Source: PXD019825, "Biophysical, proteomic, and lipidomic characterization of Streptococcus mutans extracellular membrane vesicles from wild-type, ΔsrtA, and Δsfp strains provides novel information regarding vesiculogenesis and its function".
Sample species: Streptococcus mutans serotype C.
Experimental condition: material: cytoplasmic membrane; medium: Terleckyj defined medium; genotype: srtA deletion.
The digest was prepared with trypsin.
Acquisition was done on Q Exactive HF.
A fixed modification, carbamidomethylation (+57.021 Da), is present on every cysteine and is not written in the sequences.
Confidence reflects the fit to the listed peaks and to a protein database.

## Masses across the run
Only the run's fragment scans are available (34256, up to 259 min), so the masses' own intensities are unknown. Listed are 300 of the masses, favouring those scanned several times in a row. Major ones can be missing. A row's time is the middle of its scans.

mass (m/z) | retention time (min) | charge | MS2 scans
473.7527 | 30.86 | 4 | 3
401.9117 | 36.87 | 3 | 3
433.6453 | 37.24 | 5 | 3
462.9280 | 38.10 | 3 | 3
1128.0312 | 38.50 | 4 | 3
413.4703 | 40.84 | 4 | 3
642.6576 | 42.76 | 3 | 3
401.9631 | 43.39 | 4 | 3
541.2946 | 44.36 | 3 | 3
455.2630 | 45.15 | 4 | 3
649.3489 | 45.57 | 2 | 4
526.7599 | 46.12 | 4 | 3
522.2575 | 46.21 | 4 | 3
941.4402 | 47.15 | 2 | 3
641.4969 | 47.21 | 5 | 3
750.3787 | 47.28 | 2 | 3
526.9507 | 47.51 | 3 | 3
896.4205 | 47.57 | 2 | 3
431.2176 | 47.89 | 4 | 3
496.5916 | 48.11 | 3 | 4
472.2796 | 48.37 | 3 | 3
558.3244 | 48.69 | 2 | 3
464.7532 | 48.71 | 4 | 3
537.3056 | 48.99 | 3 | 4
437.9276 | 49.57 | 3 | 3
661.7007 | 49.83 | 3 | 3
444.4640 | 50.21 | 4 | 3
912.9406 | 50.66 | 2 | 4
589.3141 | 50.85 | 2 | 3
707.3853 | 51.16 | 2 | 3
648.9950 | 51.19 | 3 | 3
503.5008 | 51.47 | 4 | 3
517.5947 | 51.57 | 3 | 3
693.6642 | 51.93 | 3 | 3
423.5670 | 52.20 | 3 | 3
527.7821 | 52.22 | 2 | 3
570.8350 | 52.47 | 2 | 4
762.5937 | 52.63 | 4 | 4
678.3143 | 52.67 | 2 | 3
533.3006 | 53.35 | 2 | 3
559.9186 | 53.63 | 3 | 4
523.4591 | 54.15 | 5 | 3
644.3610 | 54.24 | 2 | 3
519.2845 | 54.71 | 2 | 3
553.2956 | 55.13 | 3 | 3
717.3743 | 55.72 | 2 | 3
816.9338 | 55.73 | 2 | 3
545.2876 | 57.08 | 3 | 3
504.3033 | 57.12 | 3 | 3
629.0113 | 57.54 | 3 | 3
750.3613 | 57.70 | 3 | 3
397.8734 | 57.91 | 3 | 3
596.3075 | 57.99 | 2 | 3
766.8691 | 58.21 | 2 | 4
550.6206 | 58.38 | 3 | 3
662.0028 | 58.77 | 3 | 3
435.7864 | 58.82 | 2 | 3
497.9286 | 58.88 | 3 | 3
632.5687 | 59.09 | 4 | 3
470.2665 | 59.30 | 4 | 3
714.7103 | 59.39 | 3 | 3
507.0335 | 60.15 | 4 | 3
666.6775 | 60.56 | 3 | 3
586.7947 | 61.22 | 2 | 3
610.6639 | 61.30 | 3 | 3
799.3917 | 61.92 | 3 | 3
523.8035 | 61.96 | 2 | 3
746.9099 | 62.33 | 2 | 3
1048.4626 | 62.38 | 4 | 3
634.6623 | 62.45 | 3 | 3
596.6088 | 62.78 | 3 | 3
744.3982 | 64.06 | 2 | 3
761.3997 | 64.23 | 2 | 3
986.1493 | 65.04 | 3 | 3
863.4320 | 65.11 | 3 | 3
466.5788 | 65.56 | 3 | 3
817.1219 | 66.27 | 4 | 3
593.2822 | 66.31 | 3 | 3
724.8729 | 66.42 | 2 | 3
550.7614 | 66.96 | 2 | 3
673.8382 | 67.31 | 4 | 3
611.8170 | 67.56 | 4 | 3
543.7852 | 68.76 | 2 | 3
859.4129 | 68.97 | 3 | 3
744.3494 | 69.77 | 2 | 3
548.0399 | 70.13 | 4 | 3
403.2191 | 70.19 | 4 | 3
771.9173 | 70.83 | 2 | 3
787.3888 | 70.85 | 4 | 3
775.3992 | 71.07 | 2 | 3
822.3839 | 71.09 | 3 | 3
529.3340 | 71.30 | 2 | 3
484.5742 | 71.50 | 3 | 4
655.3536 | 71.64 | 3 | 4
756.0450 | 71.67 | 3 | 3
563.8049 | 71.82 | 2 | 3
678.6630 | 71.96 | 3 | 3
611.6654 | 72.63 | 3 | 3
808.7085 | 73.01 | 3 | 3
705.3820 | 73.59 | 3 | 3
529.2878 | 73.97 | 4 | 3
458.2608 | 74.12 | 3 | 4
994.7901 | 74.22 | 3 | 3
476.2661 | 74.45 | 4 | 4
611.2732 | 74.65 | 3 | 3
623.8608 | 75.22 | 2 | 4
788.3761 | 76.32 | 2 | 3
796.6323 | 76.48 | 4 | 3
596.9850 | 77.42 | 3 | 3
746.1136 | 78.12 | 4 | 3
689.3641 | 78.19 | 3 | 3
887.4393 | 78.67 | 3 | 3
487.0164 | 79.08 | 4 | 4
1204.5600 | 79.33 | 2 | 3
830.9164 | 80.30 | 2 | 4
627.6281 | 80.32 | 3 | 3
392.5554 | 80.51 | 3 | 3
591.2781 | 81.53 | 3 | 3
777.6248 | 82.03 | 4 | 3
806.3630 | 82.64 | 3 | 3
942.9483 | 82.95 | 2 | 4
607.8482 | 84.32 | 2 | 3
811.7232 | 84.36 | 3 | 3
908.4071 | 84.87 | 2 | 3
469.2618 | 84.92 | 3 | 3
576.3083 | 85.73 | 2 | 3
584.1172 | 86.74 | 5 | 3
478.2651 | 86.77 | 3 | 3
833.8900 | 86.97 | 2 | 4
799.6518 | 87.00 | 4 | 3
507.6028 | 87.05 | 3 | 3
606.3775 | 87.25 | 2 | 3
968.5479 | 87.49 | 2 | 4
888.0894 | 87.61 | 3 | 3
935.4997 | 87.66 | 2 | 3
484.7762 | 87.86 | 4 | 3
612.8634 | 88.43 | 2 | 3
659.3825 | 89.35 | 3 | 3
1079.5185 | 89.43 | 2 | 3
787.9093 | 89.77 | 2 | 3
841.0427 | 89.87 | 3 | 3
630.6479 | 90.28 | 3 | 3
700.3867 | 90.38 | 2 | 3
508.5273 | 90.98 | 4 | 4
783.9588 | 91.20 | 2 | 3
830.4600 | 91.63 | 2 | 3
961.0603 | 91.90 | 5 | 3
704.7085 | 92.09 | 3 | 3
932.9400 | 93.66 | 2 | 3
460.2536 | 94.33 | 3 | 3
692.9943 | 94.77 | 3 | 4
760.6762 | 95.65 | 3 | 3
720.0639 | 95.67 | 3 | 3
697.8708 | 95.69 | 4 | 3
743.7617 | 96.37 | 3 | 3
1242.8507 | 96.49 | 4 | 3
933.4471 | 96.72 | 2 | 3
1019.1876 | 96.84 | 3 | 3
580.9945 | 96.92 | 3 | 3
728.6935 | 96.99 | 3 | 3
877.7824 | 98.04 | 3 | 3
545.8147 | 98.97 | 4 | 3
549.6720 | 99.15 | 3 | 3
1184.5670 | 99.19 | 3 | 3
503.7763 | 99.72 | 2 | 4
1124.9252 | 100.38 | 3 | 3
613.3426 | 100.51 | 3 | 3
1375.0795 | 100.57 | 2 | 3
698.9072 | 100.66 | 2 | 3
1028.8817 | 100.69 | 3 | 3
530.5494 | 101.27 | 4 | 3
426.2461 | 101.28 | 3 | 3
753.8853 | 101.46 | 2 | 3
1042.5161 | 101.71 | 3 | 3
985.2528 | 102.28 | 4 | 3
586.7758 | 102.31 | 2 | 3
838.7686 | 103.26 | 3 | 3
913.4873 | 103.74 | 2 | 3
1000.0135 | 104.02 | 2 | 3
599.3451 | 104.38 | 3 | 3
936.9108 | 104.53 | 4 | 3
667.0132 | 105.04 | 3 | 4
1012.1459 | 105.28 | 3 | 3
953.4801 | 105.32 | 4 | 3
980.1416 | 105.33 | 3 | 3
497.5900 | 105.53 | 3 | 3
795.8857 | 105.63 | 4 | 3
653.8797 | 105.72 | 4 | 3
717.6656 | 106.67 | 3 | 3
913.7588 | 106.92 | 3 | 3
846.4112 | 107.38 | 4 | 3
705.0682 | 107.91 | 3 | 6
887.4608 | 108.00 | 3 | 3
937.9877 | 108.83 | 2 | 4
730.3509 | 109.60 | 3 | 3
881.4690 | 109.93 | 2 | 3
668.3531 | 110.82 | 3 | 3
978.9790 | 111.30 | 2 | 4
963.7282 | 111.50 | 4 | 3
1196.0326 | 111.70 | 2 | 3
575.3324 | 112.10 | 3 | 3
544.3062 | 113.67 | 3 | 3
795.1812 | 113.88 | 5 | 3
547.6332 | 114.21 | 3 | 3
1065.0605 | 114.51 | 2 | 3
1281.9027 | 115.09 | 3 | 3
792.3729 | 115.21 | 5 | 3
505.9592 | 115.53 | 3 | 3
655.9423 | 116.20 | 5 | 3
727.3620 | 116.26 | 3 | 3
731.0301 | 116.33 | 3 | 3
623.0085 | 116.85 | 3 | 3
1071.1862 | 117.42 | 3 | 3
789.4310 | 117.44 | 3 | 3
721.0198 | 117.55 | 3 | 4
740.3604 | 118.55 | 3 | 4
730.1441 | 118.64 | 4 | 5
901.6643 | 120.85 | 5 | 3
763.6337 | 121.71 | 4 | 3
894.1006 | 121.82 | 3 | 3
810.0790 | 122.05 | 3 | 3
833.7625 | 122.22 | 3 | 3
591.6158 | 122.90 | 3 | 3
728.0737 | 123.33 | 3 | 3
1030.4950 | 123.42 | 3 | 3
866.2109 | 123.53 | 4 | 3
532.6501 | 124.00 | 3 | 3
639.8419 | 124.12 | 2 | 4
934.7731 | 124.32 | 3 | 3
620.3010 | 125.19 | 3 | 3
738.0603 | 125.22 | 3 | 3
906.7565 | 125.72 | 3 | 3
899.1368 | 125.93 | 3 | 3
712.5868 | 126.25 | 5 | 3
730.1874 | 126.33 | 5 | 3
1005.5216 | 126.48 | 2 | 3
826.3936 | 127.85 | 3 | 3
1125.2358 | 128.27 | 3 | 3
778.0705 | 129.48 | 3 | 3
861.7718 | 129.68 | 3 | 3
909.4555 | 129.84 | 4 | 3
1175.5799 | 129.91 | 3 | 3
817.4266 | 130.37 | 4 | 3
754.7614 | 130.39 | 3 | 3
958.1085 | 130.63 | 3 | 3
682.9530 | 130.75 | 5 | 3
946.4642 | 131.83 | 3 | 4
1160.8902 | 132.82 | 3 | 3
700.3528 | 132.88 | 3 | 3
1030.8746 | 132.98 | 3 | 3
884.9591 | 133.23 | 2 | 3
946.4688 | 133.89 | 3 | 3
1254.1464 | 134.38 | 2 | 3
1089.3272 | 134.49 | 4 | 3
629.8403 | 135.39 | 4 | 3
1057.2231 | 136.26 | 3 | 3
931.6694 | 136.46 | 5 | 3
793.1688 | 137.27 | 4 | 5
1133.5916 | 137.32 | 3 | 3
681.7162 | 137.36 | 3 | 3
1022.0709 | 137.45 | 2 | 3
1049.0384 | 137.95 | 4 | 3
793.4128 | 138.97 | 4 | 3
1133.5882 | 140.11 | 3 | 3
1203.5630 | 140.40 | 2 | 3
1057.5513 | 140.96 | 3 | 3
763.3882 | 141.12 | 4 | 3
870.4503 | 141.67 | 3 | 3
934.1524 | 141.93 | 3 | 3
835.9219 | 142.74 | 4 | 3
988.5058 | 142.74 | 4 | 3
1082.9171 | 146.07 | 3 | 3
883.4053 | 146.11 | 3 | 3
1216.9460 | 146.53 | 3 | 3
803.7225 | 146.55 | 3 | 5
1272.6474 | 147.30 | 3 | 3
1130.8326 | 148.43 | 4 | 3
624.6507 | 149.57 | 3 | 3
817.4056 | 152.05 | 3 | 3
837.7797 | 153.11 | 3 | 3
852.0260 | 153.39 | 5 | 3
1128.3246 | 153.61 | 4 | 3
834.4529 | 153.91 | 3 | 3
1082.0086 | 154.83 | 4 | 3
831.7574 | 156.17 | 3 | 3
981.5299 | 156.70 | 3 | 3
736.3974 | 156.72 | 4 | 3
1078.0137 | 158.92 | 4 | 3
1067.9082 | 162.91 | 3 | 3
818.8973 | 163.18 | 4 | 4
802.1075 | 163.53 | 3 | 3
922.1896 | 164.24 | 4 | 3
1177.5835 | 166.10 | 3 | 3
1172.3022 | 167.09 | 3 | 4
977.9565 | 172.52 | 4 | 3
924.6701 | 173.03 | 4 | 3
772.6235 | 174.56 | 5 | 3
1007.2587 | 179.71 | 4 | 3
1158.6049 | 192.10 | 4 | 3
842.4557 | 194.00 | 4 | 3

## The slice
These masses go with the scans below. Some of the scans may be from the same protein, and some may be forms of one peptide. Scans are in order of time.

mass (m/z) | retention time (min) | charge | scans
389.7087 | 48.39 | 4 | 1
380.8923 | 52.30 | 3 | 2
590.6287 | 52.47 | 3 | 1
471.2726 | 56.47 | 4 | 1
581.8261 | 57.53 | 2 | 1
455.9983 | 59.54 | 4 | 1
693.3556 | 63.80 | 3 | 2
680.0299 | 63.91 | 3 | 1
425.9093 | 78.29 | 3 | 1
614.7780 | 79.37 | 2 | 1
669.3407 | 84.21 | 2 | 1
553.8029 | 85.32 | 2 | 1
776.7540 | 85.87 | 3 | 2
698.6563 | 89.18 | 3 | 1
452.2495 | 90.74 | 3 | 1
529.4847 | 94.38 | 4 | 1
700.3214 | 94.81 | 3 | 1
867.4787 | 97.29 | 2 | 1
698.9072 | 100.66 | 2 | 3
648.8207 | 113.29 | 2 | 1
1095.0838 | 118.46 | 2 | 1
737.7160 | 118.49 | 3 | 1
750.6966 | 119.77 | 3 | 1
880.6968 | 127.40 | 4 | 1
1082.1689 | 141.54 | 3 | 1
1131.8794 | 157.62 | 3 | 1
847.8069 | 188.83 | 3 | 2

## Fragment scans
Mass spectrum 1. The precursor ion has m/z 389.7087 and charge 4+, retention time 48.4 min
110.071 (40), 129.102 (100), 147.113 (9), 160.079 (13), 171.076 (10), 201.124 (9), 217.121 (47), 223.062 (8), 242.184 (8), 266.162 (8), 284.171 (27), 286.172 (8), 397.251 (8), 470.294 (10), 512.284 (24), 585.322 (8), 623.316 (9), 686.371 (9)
Leading candidate: MTDLKIDVQDLHK (90%)
Fragment assignments: 147.11 (y_1) | 284.17 (y_2) | 397.25 (y_3) | 512.28 (y_4) | 129.10 (y_1-H2O) | 266.16 (y_2-H2O) | 623.32 (y_5-NH3) | 470.29 (int DLKI) | 110.07 (imm. H)

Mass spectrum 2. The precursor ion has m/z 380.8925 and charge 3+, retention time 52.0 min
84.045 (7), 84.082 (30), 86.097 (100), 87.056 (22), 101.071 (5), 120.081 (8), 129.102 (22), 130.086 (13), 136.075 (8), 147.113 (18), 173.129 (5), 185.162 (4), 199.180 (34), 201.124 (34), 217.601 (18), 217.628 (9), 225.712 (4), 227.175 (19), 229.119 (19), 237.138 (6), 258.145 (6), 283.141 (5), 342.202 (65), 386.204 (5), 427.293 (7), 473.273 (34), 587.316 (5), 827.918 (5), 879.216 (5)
Leading candidate: LIDIVNPTQK (99%)
Fragment assignments: 147.11 (y_1) | 473.27 (y_4) | 237.14 (y_4 2+) | 587.32 (y_5) | 227.18 (b_2) | 342.20 (b_3) | 129.10 (y_1-H2O) | 130.09 (y_1-NH3) | 258.15 (y_2-NH3) | 199.18 (a_2) | 201.12 (int ID-CO) | 229.12 (int ID) | 84.05 (imm. Q-NH3) | 84.08 (imm. K-NH3) | 86.10 (imm. L/I) | 87.06 (imm. N) | 101.07 (imm. Q)

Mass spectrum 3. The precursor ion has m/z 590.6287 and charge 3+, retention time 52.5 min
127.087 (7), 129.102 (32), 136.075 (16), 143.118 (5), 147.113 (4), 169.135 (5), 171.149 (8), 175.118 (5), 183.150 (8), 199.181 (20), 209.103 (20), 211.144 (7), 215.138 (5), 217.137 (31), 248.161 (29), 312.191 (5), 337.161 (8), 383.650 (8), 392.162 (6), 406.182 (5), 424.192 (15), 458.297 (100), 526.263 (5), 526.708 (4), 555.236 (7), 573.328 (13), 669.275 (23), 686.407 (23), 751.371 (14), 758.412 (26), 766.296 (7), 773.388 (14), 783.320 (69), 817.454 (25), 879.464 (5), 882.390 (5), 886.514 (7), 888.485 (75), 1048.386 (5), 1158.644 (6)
Leading candidate: AHQSMNNVAMLDPITK (99%)
Fragment assignments: 147.11 (y_1) | 248.16 (y_2) | 458.30 (y_4) | 573.33 (y_5) | 686.41 (y_6) | 817.45 (y_7) | 888.49 (y_8) | 209.10 (b_2) | 337.16 (b_3) | 424.19 (b_4) | 555.24 (b_5) | 669.28 (b_6) | 783.32 (b_7) | 392.16 (b_7 2+) | 882.39 (b_8) | 129.10 (y_1-H2O) | 406.18 (b_4-H2O) | 766.30 (b_7-NH3) | 383.65 (b_7-NH3 2+) | 183.15 (int PI-CO) | 211.14 (int PI) | 215.14 (int IT) | 312.19 (int PIT)

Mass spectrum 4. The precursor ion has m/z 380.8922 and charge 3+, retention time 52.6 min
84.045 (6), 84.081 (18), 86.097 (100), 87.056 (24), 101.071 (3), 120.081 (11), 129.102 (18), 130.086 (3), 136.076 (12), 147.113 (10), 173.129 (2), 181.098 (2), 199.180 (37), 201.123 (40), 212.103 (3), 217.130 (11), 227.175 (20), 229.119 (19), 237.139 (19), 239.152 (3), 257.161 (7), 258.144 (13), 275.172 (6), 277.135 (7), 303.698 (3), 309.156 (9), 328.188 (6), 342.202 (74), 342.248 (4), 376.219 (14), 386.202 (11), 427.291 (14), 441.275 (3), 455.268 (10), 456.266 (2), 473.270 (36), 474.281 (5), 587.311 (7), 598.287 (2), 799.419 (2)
The same precursor as scan 2. The peaks in common include that scan's b_2, b_3, y_1, y_4, y_4 2+ and y_5.
Leading candidate: LIDIVNPTQK (99%)
Fragment assignments: 147.11 (y_1) | 275.17 (y_2) | 376.22 (y_3) | 473.27 (y_4) | 237.14 (y_4 2+) | 587.31 (y_5) | 227.18 (b_2) | 342.20 (b_3) | 129.10 (y_1-H2O) | 130.09 (y_1-NH3) | 257.16 (y_2-H2O) | 258.14 (y_2-NH3) | 199.18 (a_2) | 201.12 (int ID-CO) | 212.10 (int NP) | 229.12 (int ID) | 328.19 (int DIV) | 84.05 (imm. Q-NH3) | 84.08 (imm. K-NH3) | 86.10 (imm. L/I) | 87.06 (imm. N) | 101.07 (imm. Q)

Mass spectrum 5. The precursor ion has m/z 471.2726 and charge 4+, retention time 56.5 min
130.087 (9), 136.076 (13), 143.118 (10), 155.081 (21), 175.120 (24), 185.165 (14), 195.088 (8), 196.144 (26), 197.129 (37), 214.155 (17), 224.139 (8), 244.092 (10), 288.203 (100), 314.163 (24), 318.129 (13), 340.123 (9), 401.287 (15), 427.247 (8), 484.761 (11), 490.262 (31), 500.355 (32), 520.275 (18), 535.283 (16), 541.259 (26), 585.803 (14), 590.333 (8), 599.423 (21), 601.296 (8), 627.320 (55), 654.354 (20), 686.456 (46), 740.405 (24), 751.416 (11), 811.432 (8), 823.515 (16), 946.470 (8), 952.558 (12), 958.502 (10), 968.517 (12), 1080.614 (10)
Leading candidate: NIRNEINELTRLIQR (60%)
Fragment assignments: 175.12 (y_1) | 627.32 (b_5) | 314.16 (b_5 2+) | 740.41 (b_6)

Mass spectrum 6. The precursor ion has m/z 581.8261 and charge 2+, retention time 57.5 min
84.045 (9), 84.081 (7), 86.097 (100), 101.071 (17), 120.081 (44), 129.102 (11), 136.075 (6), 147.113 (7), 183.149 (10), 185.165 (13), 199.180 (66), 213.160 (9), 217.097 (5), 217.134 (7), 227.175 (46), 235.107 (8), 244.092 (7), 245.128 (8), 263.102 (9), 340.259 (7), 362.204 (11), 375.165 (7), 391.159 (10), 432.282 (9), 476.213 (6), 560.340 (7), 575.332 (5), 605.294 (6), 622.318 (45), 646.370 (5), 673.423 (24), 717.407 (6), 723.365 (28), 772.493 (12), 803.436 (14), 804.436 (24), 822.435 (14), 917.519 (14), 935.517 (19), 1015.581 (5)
Leading candidate: FDQVLQTALK (99%)
Fragment assignments: 147.11 (y_1) | 432.28 (y_4) | 560.34 (y_5) | 673.42 (y_6) | 772.49 (y_7) | 1015.58 (y_9) | 263.10 (b_2) | 391.16 (b_3) | 129.10 (y_1-H2O) | 235.11 (a_2) | 84.05 (imm. Q-NH3) | 84.08 (imm. K-NH3) | 86.10 (imm. L/I) | 101.07 (imm. Q) | 120.08 (imm. F)
Another precursor seems to contribute: LIIVTPYNTK [z=2] - 227.18 (b_2) | 340.26 (b_3) | 362.20 (y_3) | 622.32 (y_5) | 723.37 (y_6) | 822.44 (y_7) | 935.52 (y_8)

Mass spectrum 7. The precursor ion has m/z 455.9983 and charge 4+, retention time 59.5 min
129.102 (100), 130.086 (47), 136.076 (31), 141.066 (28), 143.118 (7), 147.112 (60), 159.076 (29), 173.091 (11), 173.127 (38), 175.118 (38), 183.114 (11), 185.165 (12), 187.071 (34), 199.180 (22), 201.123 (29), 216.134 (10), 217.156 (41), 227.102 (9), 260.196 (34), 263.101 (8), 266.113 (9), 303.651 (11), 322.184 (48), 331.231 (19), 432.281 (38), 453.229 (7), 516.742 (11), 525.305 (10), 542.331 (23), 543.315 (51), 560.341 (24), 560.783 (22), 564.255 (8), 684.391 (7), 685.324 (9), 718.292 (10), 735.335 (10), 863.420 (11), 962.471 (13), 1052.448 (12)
Against scan 6, this peptide measures about 658.33 Da heavier. Recurring here: that scan's y_1, y_4 and y_5.
Leading candidate: ADSKEKFDQVLQTALK (90%)
Fragment assignments: 147.11 (y_1) | 260.20 (y_2) | 331.23 (y_3) | 432.28 (y_4) | 560.34 (y_5) | 187.07 (b_2) | 129.10 (y_1-H2O) | 130.09 (y_1-NH3) | 542.33 (y_5-H2O) | 543.32 (y_5-NH3) | 516.74 (b_9-NH3 2+) | 159.08 (a_2)

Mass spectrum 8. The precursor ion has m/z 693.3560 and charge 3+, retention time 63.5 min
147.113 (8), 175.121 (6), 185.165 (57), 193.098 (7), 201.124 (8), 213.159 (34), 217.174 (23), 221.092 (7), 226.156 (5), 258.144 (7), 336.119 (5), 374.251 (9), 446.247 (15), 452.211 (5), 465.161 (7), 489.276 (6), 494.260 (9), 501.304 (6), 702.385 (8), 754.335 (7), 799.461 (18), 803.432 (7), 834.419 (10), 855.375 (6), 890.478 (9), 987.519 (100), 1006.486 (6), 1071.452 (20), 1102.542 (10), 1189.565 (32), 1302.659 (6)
Leading candidate: VIVDGYELSDPSTNVDKAR (90%)
Fragment assignments: 175.12 (y_1) | 374.25 (y_3) | 489.28 (y_4) | 702.39 (y_6) | 803.43 (y_7) | 890.48 (y_8) | 987.52 (y_9) | 494.26 (y_9 2+) | 1102.54 (y_10) | 1189.57 (y_11) | 1302.66 (y_12) | 213.16 (b_2) | 185.17 (a_2) | 193.10 (int GY-CO) | 201.12 (int LS) | 221.09 (int GY) | 336.12 (int DGY) | 465.16 (int DGYE)

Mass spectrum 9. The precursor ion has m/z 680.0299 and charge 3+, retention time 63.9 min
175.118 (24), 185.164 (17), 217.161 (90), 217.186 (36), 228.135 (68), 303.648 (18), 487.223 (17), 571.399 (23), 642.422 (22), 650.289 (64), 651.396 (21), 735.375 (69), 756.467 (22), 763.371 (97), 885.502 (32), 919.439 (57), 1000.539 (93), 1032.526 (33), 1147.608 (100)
Leading candidate: RADGSYIKFDENAAVIIR (99%)
Fragment assignments: 175.12 (y_1) | 571.40 (y_5) | 642.42 (y_6) | 756.47 (y_7) | 885.50 (y_8) | 1000.54 (y_9) | 1147.61 (y_10) | 487.22 (b_5) | 650.29 (b_6) | 763.37 (b_7) | 735.38 (a_7)

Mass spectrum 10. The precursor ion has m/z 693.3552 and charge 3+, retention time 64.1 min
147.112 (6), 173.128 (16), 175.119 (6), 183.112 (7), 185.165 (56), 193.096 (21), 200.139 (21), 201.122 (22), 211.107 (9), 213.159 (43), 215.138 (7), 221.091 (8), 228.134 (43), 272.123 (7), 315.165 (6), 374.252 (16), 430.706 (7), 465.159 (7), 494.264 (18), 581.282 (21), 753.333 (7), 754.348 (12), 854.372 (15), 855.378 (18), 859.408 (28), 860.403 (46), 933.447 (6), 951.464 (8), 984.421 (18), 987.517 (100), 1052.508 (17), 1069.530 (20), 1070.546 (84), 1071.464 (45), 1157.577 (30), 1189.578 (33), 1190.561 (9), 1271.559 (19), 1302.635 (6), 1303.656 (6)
Same precursor as scan 8. Shared peaks include scan 8's b_2, y_1, y_3, y_9, y_9 2+ and y_11.
Leading candidate: VIVDGYELSDPSTNVDKAR (90%)
Fragment assignments: 175.12 (y_1) | 374.25 (y_3) | 987.52 (y_9) | 494.26 (y_9 2+) | 1189.58 (y_11) | 933.45 (y_17 2+) | 213.16 (b_2) | 185.17 (a_2) | 272.12 (int VDG) | 315.17 (int TNV) | 465.16 (int DGYE)

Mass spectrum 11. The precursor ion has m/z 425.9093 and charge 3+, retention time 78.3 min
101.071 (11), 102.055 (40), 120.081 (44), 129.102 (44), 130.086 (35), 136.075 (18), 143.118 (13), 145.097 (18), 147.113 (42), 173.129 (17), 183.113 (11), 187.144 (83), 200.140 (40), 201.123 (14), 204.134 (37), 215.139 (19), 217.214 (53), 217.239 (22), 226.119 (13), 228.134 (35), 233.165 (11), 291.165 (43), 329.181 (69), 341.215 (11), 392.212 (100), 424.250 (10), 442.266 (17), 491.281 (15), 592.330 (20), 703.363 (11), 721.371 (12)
Leading candidate: TLNLLETVTSGK (99%)
Fragment assignments: 147.11 (y_1) | 204.13 (y_2) | 291.17 (y_3) | 392.21 (y_4) | 491.28 (y_5) | 592.33 (y_6) | 721.37 (y_7) | 215.14 (b_2) | 329.18 (b_3) | 442.27 (b_4) | 129.10 (y_1-H2O) | 130.09 (y_1-NH3) | 703.36 (y_7-H2O) | 424.25 (b_4-H2O) | 187.14 (a_2) | 173.13 (int TV-CO) | 183.11 (int TV-H2O) | 200.14 (int LN-CO) | 201.12 (int TV) | 228.13 (int LN) | 341.22 (int LNL) | 102.06 (imm. E)

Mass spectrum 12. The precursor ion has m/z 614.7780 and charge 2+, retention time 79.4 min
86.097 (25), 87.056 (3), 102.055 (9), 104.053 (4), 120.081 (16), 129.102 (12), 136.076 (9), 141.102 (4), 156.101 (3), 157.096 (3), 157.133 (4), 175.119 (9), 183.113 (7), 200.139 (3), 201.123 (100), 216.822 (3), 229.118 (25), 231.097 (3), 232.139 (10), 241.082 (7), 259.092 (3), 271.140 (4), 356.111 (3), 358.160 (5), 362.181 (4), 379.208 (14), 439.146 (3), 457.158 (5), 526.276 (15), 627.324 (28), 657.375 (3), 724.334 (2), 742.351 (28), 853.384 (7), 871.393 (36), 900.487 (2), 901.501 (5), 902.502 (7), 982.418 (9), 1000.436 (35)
Leading candidate: DLEEDTFFGR (99%)
Fragment assignments: 175.12 (y_1) | 232.14 (y_2) | 379.21 (y_3) | 526.28 (y_4) | 627.32 (y_5) | 742.35 (y_6) | 871.39 (y_7) | 1000.44 (y_8) | 229.12 (b_2) | 358.16 (b_3) | 362.18 (y_3-NH3) | 724.33 (y_6-H2O) | 853.38 (y_7-H2O) | 982.42 (y_8-H2O) | 201.12 (a_2) | 231.10 (int EE-CO) | 241.08 (int EE-H2O) | 259.09 (int EE) | 86.10 (imm. L/I) | 102.06 (imm. E) | 120.08 (imm. F)

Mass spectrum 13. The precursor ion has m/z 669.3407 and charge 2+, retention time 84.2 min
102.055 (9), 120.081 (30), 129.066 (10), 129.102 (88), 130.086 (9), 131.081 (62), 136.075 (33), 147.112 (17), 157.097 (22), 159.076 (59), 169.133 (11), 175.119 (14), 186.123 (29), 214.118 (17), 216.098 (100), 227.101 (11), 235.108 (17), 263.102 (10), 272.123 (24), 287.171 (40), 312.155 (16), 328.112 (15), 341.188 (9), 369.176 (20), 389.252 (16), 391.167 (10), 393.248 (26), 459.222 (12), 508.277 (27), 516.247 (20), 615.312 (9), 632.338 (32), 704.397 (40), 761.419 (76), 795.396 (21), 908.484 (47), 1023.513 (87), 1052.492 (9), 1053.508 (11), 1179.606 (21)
Leading candidate: SAGVDFGPVDFVK (99%)
Fragment assignments: 147.11 (y_1) | 393.25 (y_3) | 508.28 (y_4) | 704.40 (y_6) | 761.42 (y_7) | 908.48 (y_8) | 1023.51 (y_9) | 1179.61 (y_11) | 159.08 (b_2) | 216.10 (b_3) | 129.10 (y_1-H2O) | 130.09 (y_1-NH3) | 131.08 (a_2) | 129.07 (int AG) | 157.10 (int GV) | 235.11 (int DF-CO) | 263.10 (int DF) | 272.12 (int GVD) | 312.16 (int PVD) | 369.18 (int GPVD) | 459.22 (int PVDF) | 120.08 (imm. F)
Another precursor seems to contribute: NVVNPDDVVEQYGADTLR [z=3] - 175.12 (y_1) | 214.12 (b_2) | 389.25 (y_3) | 632.34 (y_6) | 795.40 (y_7) | 1052.49 (y_9)

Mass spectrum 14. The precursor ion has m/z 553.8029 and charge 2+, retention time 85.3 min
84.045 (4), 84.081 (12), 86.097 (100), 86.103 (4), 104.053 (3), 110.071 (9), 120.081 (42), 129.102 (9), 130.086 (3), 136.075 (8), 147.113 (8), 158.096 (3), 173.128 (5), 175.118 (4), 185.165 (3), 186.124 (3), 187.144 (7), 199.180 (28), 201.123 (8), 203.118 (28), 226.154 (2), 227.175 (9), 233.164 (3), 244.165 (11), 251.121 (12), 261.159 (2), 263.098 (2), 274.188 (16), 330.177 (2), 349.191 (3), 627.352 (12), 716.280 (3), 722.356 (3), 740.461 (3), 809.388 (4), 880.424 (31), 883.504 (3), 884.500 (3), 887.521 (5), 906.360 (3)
Leading candidate: LIASFWDVR (99%)
Fragment assignments: 175.12 (y_1) | 274.19 (y_2) | 722.36 (y_5) | 809.39 (y_6) | 880.42 (y_7) | 227.18 (b_2) | 199.18 (a_2) | 86.10 (imm. L/I) | 120.08 (imm. F)

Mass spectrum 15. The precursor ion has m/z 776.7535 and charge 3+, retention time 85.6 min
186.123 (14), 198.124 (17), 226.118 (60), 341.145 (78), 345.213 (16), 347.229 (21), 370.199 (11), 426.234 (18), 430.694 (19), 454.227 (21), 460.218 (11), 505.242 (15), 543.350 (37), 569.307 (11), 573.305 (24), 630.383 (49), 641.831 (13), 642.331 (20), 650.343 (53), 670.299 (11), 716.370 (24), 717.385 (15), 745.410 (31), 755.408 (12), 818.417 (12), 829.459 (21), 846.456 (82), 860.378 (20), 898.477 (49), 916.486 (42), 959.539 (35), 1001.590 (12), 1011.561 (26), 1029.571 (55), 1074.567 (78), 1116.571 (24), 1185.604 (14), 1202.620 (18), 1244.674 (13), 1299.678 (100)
Leading candidate: AGKPGASFLSIPQDITDSPVTVK (99%)
Fragment assignments: 347.23 (y_3) | 543.35 (y_5) | 630.38 (y_6) | 745.41 (y_7) | 846.46 (y_8) | 959.54 (y_9) | 1074.57 (y_10) | 1202.62 (y_11) | 1299.68 (y_12) | 650.34 (y_12 2+) | 569.31 (b_7) | 716.37 (b_8) | 829.46 (b_9) | 916.49 (b_10) | 1029.57 (b_11) | 1185.60 (y_11-NH3) | 641.83 (y_12-NH3 2+) | 898.48 (b_10-H2O) | 1011.56 (b_11-H2O) | 186.12 (int GK) | 198.12 (int PQ-CO) | 226.12 (int PQ) | 341.15 (int PQD) | 426.23 (int SIPQ) | 454.23 (int IPQD) | 460.22 (int PGASF) | 573.31 (int PGASFL) | 670.30 (int PQDITD) | 642.33 (y_12-NH3 2+ 13C)

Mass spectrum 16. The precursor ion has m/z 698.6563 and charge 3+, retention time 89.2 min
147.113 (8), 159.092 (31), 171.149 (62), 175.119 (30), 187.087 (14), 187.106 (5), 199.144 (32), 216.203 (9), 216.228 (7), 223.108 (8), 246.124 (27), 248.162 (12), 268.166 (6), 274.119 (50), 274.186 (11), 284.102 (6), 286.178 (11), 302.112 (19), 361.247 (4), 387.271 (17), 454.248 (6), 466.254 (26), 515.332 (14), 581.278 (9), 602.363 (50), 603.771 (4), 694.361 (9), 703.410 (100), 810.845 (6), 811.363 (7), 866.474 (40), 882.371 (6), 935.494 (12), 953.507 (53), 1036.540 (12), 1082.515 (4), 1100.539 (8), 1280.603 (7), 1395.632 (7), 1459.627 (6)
Leading candidate: VVSWYDNEM[+15.9949]SYTSQLVR picked at isotope +1 (55%); alternatively VVSWYDN[+0.9840]EM[+15.9949]SYTSQLVR (35%)
A deamidated peptide is hard to tell from a heavier isotope of the unmodified one.
Fragment assignments for the first candidate: 175.12 (y_1) | 274.19 (y_2) | 387.27 (y_3) | 515.33 (y_4) | 602.36 (y_5) | 703.41 (y_6) | 866.47 (y_7) | 953.51 (y_8) | 1100.54 (y_9) | 811.36 (y_13 2+) | 199.14 (b_2) | 286.18 (b_3) | 935.49 (y_8-H2O) | 1036.54 (y_9-CH4SO) | 268.17 (b_3-H2O) | 454.25 (b_4-H2O) | 171.15 (a_2) | 187.11 (int VS) | 246.12 (int SW-CO) | 274.12 (int SW) | 159.09 (imm. W)

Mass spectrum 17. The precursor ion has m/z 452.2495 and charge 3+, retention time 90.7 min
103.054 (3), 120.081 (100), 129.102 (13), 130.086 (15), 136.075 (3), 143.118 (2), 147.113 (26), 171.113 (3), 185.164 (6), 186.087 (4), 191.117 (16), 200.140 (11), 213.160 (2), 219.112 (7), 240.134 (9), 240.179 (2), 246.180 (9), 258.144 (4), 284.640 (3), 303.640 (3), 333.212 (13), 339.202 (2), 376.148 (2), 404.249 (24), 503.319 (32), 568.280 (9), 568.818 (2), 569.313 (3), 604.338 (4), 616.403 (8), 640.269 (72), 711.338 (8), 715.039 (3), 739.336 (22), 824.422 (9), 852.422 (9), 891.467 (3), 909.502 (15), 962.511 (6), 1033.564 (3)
Leading candidate: FANIGDVIVASVK with a sodium ion in place of a proton (+21.982 Da); the site is not settled (90%)
Fragment assignments: 147.11 (y_1) | 246.18 (y_2) | 333.21 (y_3) | 404.25 (y_4) | 503.32 (y_5) | 616.40 (y_6) | 909.50 (y_9) | 568.82 (y_11 2+) | 604.34 (y_12 2+) | 219.11 (b_2) | 640.27 (b_6) | 739.34 (b_7) | 852.42 (b_8) | 129.10 (y_1-H2O) | 130.09 (y_1-NH3) | 191.12 (a_2) | 711.34 (a_7) | 824.42 (a_8) | 143.12 (int IG-CO) | 171.11 (int IG) | 185.16 (int VI-CO) | 186.09 (int AN) | 213.16 (int VI) | 240.13 (int VAS-H2O) | 258.14 (int VAS) | 120.08 (imm. F)

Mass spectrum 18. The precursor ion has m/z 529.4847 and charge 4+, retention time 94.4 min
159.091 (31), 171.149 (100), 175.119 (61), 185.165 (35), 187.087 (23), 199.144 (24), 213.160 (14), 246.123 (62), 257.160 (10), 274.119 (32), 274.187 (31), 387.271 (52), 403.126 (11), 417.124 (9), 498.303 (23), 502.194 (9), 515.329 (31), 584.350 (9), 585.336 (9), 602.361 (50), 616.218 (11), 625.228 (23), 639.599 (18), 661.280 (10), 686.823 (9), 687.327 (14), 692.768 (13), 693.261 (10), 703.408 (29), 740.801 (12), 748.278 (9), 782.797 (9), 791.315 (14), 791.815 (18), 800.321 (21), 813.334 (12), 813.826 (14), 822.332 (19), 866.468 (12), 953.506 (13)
Leading candidate: VVSWYDNEMSYTSQLVR + a calcium ion in place of two protons (+37.947 Da) (site open) (90%)
Fragment assignments: 175.12 (y_1) | 274.19 (y_2) | 387.27 (y_3) | 515.33 (y_4) | 602.36 (y_5) | 703.41 (y_6) | 866.47 (y_7) | 953.51 (y_8) | 740.80 (y_12 2+) | 822.33 (y_13 2+) | 199.14 (b_2) | 257.16 (y_2-NH3) | 498.30 (y_4-NH3) | 584.35 (y_5-H2O) | 585.34 (y_5-NH3) | 813.33 (y_13-H2O 2+) | 813.83 (y_13-NH3 2+) | 171.15 (a_2) | 185.17 (int LV-CO) | 213.16 (int LV) | 246.12 (int SW-CO) | 274.12 (int SW) | 159.09 (imm. W)

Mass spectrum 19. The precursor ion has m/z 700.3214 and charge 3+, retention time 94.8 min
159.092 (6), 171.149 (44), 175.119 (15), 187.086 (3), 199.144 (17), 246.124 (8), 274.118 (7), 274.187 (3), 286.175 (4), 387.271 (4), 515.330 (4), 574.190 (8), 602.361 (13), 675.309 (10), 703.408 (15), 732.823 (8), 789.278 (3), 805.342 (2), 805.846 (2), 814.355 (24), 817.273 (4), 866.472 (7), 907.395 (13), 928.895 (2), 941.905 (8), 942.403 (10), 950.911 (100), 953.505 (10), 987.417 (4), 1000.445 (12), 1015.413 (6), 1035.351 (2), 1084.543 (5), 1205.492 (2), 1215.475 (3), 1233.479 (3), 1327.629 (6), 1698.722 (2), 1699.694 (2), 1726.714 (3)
Compared with scan 18, this peptide measures about 15.97 Da lighter. Recurring here: scan 18's y_1, y_2, y_3, y_4, y_5, y_6, y_7 and y_8. Shifted by that mass, divided by the ion's charge: scan 18's y_12 2+ to 732.82, y_13 2+ to 814.36.
Leading candidate: VVSWYDNEMSYTSQLVR with a sodium ion in place of a proton (+21.982 Da) (unlocalised) (90%)
Fragment assignments: 175.12 (y_1) | 274.19 (y_2) | 387.27 (y_3) | 515.33 (y_4) | 602.36 (y_5) | 703.41 (y_6) | 866.47 (y_7) | 953.51 (y_8) | 1084.54 (y_9) | 1327.63 (y_11) | 732.82 (y_12 2+) | 814.36 (y_13 2+) | 907.40 (y_14 2+) | 950.91 (y_15 2+) | 1000.45 (y_16 2+) | 199.14 (b_2) | 286.18 (b_3) | 1015.41 (b_8) | 1233.48 (b_10) | 805.34 (y_13-H2O 2+) | 805.85 (y_13-NH3 2+) | 941.91 (y_15-H2O 2+) | 942.40 (y_15-NH3 2+) | 1215.48 (b_10-H2O) | 171.15 (a_2) | 987.42 (a_8) | 1205.49 (a_10) | 246.12 (int SW-CO) | 274.12 (int SW) | 574.19 (int SWYD[+21.9819]) | 159.09 (imm. W)

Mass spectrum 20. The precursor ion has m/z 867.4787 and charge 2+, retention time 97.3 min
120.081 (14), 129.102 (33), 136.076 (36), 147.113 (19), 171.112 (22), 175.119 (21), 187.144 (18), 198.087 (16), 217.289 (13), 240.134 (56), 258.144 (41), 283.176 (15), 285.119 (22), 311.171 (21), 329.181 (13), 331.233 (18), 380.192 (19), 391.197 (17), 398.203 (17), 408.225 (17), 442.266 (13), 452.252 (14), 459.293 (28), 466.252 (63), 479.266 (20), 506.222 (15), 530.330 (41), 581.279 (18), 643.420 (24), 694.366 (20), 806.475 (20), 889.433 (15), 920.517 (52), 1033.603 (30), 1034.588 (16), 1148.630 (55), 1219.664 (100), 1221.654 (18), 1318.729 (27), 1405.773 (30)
Leading candidate: LGSASVADINYLAQAIK (99%)
Fragment assignments: 147.11 (y_1) | 331.23 (y_3) | 459.29 (y_4) | 530.33 (y_5) | 643.42 (y_6) | 806.48 (y_7) | 920.52 (y_8) | 1033.60 (y_9) | 1148.63 (y_10) | 1219.66 (y_11) | 1318.73 (y_12) | 1405.77 (y_13) | 171.11 (b_2) | 258.14 (b_3) | 329.18 (b_4) | 129.10 (y_1-H2O) | 442.27 (y_4-NH3) | 452.25 (y_8-NH3 2+) | 240.13 (b_3-H2O) | 311.17 (b_4-H2O) | 398.20 (b_5-H2O) | 391.20 (int INY) | 506.22 (int DINY) | 136.08 (imm. Y)

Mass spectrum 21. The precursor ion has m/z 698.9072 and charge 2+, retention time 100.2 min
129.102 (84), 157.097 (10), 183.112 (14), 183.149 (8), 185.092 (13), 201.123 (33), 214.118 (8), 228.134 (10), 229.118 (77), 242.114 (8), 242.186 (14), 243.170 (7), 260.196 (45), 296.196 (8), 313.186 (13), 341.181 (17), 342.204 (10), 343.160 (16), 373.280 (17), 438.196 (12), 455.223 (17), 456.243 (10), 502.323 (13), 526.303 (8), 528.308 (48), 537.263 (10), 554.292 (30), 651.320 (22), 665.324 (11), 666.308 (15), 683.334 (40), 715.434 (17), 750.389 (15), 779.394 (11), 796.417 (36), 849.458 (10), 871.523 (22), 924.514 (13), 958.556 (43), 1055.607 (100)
Leading candidate: LDLPSGVNVEIKL (99%)
Fragment assignments: 260.20 (y_2) | 373.28 (y_3) | 502.32 (y_4) | 715.43 (y_6) | 871.52 (y_8) | 958.56 (y_9) | 1055.61 (y_10) | 528.31 (y_10 2+) | 229.12 (b_2) | 342.20 (b_3) | 796.42 (b_8) | 242.19 (y_2-H2O) | 243.17 (y_2-NH3) | 779.39 (b_8-NH3) | 201.12 (a_2) | 129.10 (int GV-CO) | 157.10 (int GV) | 185.09 (int PS) | 214.12 (int VN) | 242.11 (int PSG) | 313.19 (int VNV) | 341.18 (int PSGV) | 343.16 (int NVE) | 455.22 (int PSGVN) | 456.24 (int NVEI) | 554.29 (int PSGVNV)

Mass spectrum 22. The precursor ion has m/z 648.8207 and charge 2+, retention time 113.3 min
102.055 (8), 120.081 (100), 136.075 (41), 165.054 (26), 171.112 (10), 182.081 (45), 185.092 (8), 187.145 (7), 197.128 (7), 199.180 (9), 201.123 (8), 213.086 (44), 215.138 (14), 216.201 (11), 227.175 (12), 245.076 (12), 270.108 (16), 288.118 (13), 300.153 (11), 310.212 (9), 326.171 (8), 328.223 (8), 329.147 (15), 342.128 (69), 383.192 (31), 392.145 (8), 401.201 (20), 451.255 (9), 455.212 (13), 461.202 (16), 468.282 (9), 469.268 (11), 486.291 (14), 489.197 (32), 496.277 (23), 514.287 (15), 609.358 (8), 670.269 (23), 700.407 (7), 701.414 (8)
Leading candidate: LGETILPDEFY (99%)
Fragment assignments: 182.08 (y_1) | 329.15 (y_2) | 670.27 (y_5) | 171.11 (b_2) | 300.15 (b_3) | 401.20 (b_4) | 514.29 (b_5) | 383.19 (b_4-H2O) | 496.28 (b_5-H2O) | 609.36 (b_6-H2O) | 486.29 (a_5) | 185.09 (int PD-CO) | 187.15 (int TI-CO) | 197.13 (int TI-H2O) | 199.18 (int IL-CO) | 213.09 (int PD) | 215.14 (int TI) | 227.18 (int IL) | 245.08 (int DE) | 270.11 (int GET-H2O) | 288.12 (int GET) | 310.21 (int TIL-H2O) | 326.17 (int LPD) | 328.22 (int TIL) | 342.13 (int PDE) | 392.15 (int DEF) | 455.21 (int LPDE) | 489.20 (int PDEF) | 102.06 (imm. E) | 120.08 (imm. F) | 136.08 (imm. Y)

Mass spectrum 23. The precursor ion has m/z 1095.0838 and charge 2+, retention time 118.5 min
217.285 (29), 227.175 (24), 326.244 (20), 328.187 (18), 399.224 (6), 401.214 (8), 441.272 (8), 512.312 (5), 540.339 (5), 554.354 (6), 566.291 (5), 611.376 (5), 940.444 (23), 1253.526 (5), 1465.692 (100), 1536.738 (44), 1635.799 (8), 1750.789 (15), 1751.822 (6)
Leading candidate: IIVIDVAPAEIDTYFQPER (90%)
Fragment assignments: 401.21 (y_3) | 940.44 (y_7) | 1465.69 (y_12) | 1536.74 (y_13) | 1635.80 (y_14) | 227.18 (b_2) | 326.24 (b_3) | 554.35 (b_5) | 328.19 (int VID) | 399.22 (int IDVA) | 441.27 (int IVID)

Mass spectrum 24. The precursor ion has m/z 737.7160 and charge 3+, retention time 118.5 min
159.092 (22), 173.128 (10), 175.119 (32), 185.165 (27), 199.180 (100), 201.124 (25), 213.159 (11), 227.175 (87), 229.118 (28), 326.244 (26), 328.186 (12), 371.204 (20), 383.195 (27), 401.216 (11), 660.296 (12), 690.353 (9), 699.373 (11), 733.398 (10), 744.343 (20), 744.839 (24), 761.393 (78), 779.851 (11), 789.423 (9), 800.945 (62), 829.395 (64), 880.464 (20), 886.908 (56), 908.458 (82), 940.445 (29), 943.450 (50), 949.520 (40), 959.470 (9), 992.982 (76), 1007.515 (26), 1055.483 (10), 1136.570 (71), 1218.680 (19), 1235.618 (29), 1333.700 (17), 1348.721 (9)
Relative to scan 23, this peptide measures about 21.97 Da heavier. Recurring here: that scan's b_2, b_3, y_3 and y_7.
Leading candidate: IIVIDVAPAEIDTYFQPER with a sodium ion in place of a proton (+21.982 Da); the site is not settled (90%)
Fragment assignments: 175.12 (y_1) | 401.22 (y_3) | 940.45 (y_7) | 1055.48 (y_8) | 660.30 (y_10 2+) | 744.34 (y_12 2+) | 829.40 (y_14 2+) | 886.91 (y_15 2+) | 943.45 (y_16 2+) | 992.98 (y_17 2+) | 227.18 (b_2) | 326.24 (b_3) | 199.18 (a_2) | 185.17 (int IV-CO) | 201.12 (int ID-CO) | 213.16 (int IV) | 229.12 (int ID) | 328.19 (int VID) | 383.20 (int DVAP) | 744.84 (y_12 2+ 13C)

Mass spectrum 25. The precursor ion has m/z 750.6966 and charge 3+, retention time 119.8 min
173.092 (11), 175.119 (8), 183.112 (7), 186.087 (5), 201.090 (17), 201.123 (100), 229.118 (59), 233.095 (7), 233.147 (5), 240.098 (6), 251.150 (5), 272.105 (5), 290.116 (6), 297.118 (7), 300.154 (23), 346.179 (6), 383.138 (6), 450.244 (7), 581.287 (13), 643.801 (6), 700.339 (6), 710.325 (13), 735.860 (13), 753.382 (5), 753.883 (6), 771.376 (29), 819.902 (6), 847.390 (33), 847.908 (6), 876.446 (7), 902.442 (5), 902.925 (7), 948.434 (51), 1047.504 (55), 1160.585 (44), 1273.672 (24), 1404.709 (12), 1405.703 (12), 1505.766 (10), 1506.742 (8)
Leading candidate: DLAEQGMTMLIVTHEMGFAR (99%)
Fragment assignments: 175.12 (y_1) | 450.24 (y_4) | 581.29 (y_5) | 710.33 (y_6) | 847.39 (y_7) | 948.43 (y_8) | 1047.50 (y_9) | 1160.59 (y_10) | 1273.67 (y_11) | 1404.71 (y_12) | 1505.77 (y_13) | 753.38 (y_13 2+) | 229.12 (b_2) | 300.15 (b_3) | 902.44 (y_16-H2O 2+) | 902.93 (y_16-NH3 2+) | 201.12 (a_2) | 186.09 (int QG) | 233.10 (int MT) | 272.11 (int GMT-H2O) | 290.12 (int GMT) | 346.18 (int TML) | 753.88 (y_13 2+ 13C) | 1405.70 (y_12 13C)

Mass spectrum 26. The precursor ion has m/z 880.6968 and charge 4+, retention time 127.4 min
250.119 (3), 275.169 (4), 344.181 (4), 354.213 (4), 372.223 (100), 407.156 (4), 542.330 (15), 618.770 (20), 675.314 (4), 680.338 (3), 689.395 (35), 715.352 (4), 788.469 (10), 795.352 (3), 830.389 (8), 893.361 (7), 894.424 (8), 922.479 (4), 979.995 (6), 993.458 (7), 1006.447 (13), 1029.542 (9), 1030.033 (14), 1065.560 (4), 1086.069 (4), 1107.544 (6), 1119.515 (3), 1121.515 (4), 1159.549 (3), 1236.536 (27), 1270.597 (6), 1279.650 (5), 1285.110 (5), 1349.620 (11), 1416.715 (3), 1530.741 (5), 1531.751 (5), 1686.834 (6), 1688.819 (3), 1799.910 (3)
Leading candidate: TEINKEDYGADLIVDSLINHDVNYVFGIPGAK (99%)
Fragment assignments: 275.17 (y_3) | 372.22 (y_4) | 542.33 (y_6) | 689.40 (y_7) | 788.47 (y_8) | 1065.56 (y_10) | 1279.65 (y_12) | 1416.72 (y_13) | 1530.74 (y_14) | 922.48 (y_17 2+) | 980.00 (y_18 2+) | 1029.54 (y_19 2+) | 1086.07 (y_20 2+) | 1531.75 (y_28 2+) | 344.18 (b_3) | 715.35 (b_6) | 830.39 (b_7) | 993.46 (b_8) | 1121.52 (b_10) | 1236.54 (b_11) | 618.77 (b_11 2+) | 1349.62 (b_12) | 675.31 (b_12 2+) | 1285.11 (b_23 2+) | 354.21 (y_4-H2O) | 407.16 (int DYGA)

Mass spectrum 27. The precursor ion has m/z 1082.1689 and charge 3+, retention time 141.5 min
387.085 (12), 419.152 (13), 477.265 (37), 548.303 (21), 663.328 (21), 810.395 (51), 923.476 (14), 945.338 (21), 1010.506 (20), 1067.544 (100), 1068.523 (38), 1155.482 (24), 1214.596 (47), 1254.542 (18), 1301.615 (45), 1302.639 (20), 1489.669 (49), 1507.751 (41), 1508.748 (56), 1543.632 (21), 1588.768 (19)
Leading candidate: ESYGYTEDPIVSSDIVGMSFGSLFDATQTK (90%)
Fragment assignments: 477.27 (y_4) | 548.30 (y_5) | 663.33 (y_6) | 810.40 (y_7) | 923.48 (y_8) | 1010.51 (y_9) | 1067.54 (y_10) | 1214.60 (y_11) | 1301.62 (y_12) | 1489.67 (y_14) | 1588.77 (y_15) | 945.34 (b_8) | 1155.48 (b_10) | 1254.54 (b_11) | 1543.63 (b_14) | 419.15 (b_4-H2O)

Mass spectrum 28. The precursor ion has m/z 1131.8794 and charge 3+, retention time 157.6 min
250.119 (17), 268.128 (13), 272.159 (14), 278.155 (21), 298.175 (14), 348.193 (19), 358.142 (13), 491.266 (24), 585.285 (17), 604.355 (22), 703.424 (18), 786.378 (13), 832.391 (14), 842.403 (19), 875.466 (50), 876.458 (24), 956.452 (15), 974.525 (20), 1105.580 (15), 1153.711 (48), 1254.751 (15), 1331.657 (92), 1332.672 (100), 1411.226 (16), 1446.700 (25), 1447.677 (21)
Leading candidate: SLAMNPDIMLFDEPTSALDPEMVGDVLNVMK picked at isotope +1 (90%)
Fragment assignments: 278.16 (y_2) | 491.27 (y_4) | 604.36 (y_5) | 703.42 (y_6) | 875.47 (y_8) | 974.53 (y_9) | 1105.58 (y_10) | 1331.66 (y_12) | 1446.70 (y_13) | 1332.67 (y_24 2+) | 272.16 (b_3) | 842.40 (b_8) | 358.14 (int PEM) | 585.29 (int PTSALD)

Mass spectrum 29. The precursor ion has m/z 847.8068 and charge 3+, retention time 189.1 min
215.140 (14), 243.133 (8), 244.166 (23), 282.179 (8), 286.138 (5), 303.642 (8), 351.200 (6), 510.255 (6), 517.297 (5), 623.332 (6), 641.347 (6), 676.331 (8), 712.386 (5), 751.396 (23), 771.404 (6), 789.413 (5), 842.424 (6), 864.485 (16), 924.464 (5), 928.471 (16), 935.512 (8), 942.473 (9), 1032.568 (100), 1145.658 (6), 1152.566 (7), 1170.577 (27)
Leading candidate: ELIGDIAETLDLLLPAISGYSLPK (90%)
Fragment assignments: 244.17 (y_2) | 751.40 (y_7) | 864.49 (y_8) | 935.51 (y_9) | 1032.57 (y_10) | 1145.66 (y_11) | 243.13 (b_2) | 641.35 (b_6) | 712.39 (b_7) | 942.47 (b_9) | 1170.58 (b_11) | 510.26 (b_5-H2O) | 623.33 (b_6-H2O) | 924.46 (b_9-H2O) | 1152.57 (b_11-H2O) | 215.14 (a_2) | 282.18 (int LPA) | 286.14 (int IGD)

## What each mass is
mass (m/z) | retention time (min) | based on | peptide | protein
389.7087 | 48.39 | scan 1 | MTDLKIDVQDLHK | Amino acid ABC transporter ATP-binding protein (A0AAX1K593)
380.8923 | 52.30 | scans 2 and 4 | LIDIVNPTQK | rpsJ
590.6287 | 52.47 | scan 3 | AHQSMNNVAMLDPITK | alsS
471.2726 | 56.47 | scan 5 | NIRNEINELTRLIQR (uncertain) | -
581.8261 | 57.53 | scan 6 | FDQVLQTALK | alsS
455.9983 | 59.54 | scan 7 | ADSKEKFDQVLQTALK | alsS
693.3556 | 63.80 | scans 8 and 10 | VIVDGYELSDPSTNVDKAR | Amino acid ABC transporter ATP-binding protein (A0AAX1K593)
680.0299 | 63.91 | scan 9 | RADGSYIKFDENAAVIIR | rplN
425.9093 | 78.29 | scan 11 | TLNLLETVTSGK | Amino acid ABC transporter ATP-binding protein (A0AAX1K593)
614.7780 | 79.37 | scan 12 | DLEEDTFFGR | alsS
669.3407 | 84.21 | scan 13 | SAGVDFGPVDFVK | alsS
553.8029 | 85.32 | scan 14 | LIASFWDVR | ABC transporter ATP-binding protein (A0AAX1K4R3)
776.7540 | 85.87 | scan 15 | AGKPGASFLSIPQDITDSPVTVK | alsS
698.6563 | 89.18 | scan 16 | VVSWYDNEM[+15.9949]SYTSQLVR picked at isotope +1 (uncertain) | gapC
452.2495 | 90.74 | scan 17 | FANIGDVIVASVK with a sodium ion in place of a proton (+21.982 Da) (unlocalised) | rplN
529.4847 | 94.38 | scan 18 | VVSWYDNEMSYTSQLVR, carrying a calcium ion in place of two protons (+37.947 Da) at an undetermined site | gapC
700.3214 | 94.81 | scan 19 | VVSWYDNEMSYTSQLVR, carrying a sodium ion in place of a proton (+21.982 Da) at an undetermined site | gapC
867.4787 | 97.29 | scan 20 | LGSASVADINYLAQAIK | alsS
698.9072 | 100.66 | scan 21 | LDLPSGVNVEIKL | rpsJ
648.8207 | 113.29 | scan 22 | LGETILPDEFY | alsS
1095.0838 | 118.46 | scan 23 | IIVIDVAPAEIDTYFQPER | alsS
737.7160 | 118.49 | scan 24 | IIVIDVAPAEIDTYFQPER and a sodium ion in place of a proton (+21.982 Da), position not fixed by the fragments | alsS
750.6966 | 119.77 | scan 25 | DLAEQGMTMLIVTHEMGFAR | Amino acid ABC transporter ATP-binding protein (A0AAX1K593)
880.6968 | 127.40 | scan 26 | TEINKEDYGADLIVDSLINHDVNYVFGIPGAK | alsS
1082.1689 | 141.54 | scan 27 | ESYGYTEDPIVSSDIVGMSFGSLFDATQTK | gapC
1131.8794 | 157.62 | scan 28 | SLAMNPDIMLFDEPTSALDPEMVGDVLNVMK picked at isotope +1 | Amino acid ABC transporter ATP-binding protein (A0AAX1K593)
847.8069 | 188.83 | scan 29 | ELIGDIAETLDLLLPAISGYSLPK | alsS

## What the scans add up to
- Scans 1, 8, 10, 11, 25 and 28: 5 peptides of Amino acid ABC transporter ATP-binding protein (IGS65_004090, A0AAX1K593). These scans cover residues 1-13, 50-80 and 154-204 of its 246 residues.
- Scans 2, 4 and 21: 2 peptides of Small ribosomal subunit protein uS10 (rpsJ, P48853). These scans cover residues 73-82 and 90-102 of its 102 residues.
- Scans 3, 6, 7, 12, 13, 15, 20, 22, 23, 24, 26 and 29: 11 peptides of Acetolactate synthase AlsS (alsS, A0AAX1K318). These scans cover residues 2-33, 115-130, 154-176, 186-202, 248-257, 299-341, 489-501, 513-528 and 549-559 of its 559 residues.
- Scans 9 and 17: 2 peptides of Large ribosomal subunit protein uL14 (rplN, Q8DS23). These scans cover residues 32-44 and 71-88 of its 122 residues.
- Scans 16, 18, 19 and 27: 2 peptides of Glyceraldehyde-3-phosphate dehydrogenase (gapC, Q8DVV3). These scans cover residues 270-299 and 311-327 of its 337 residues.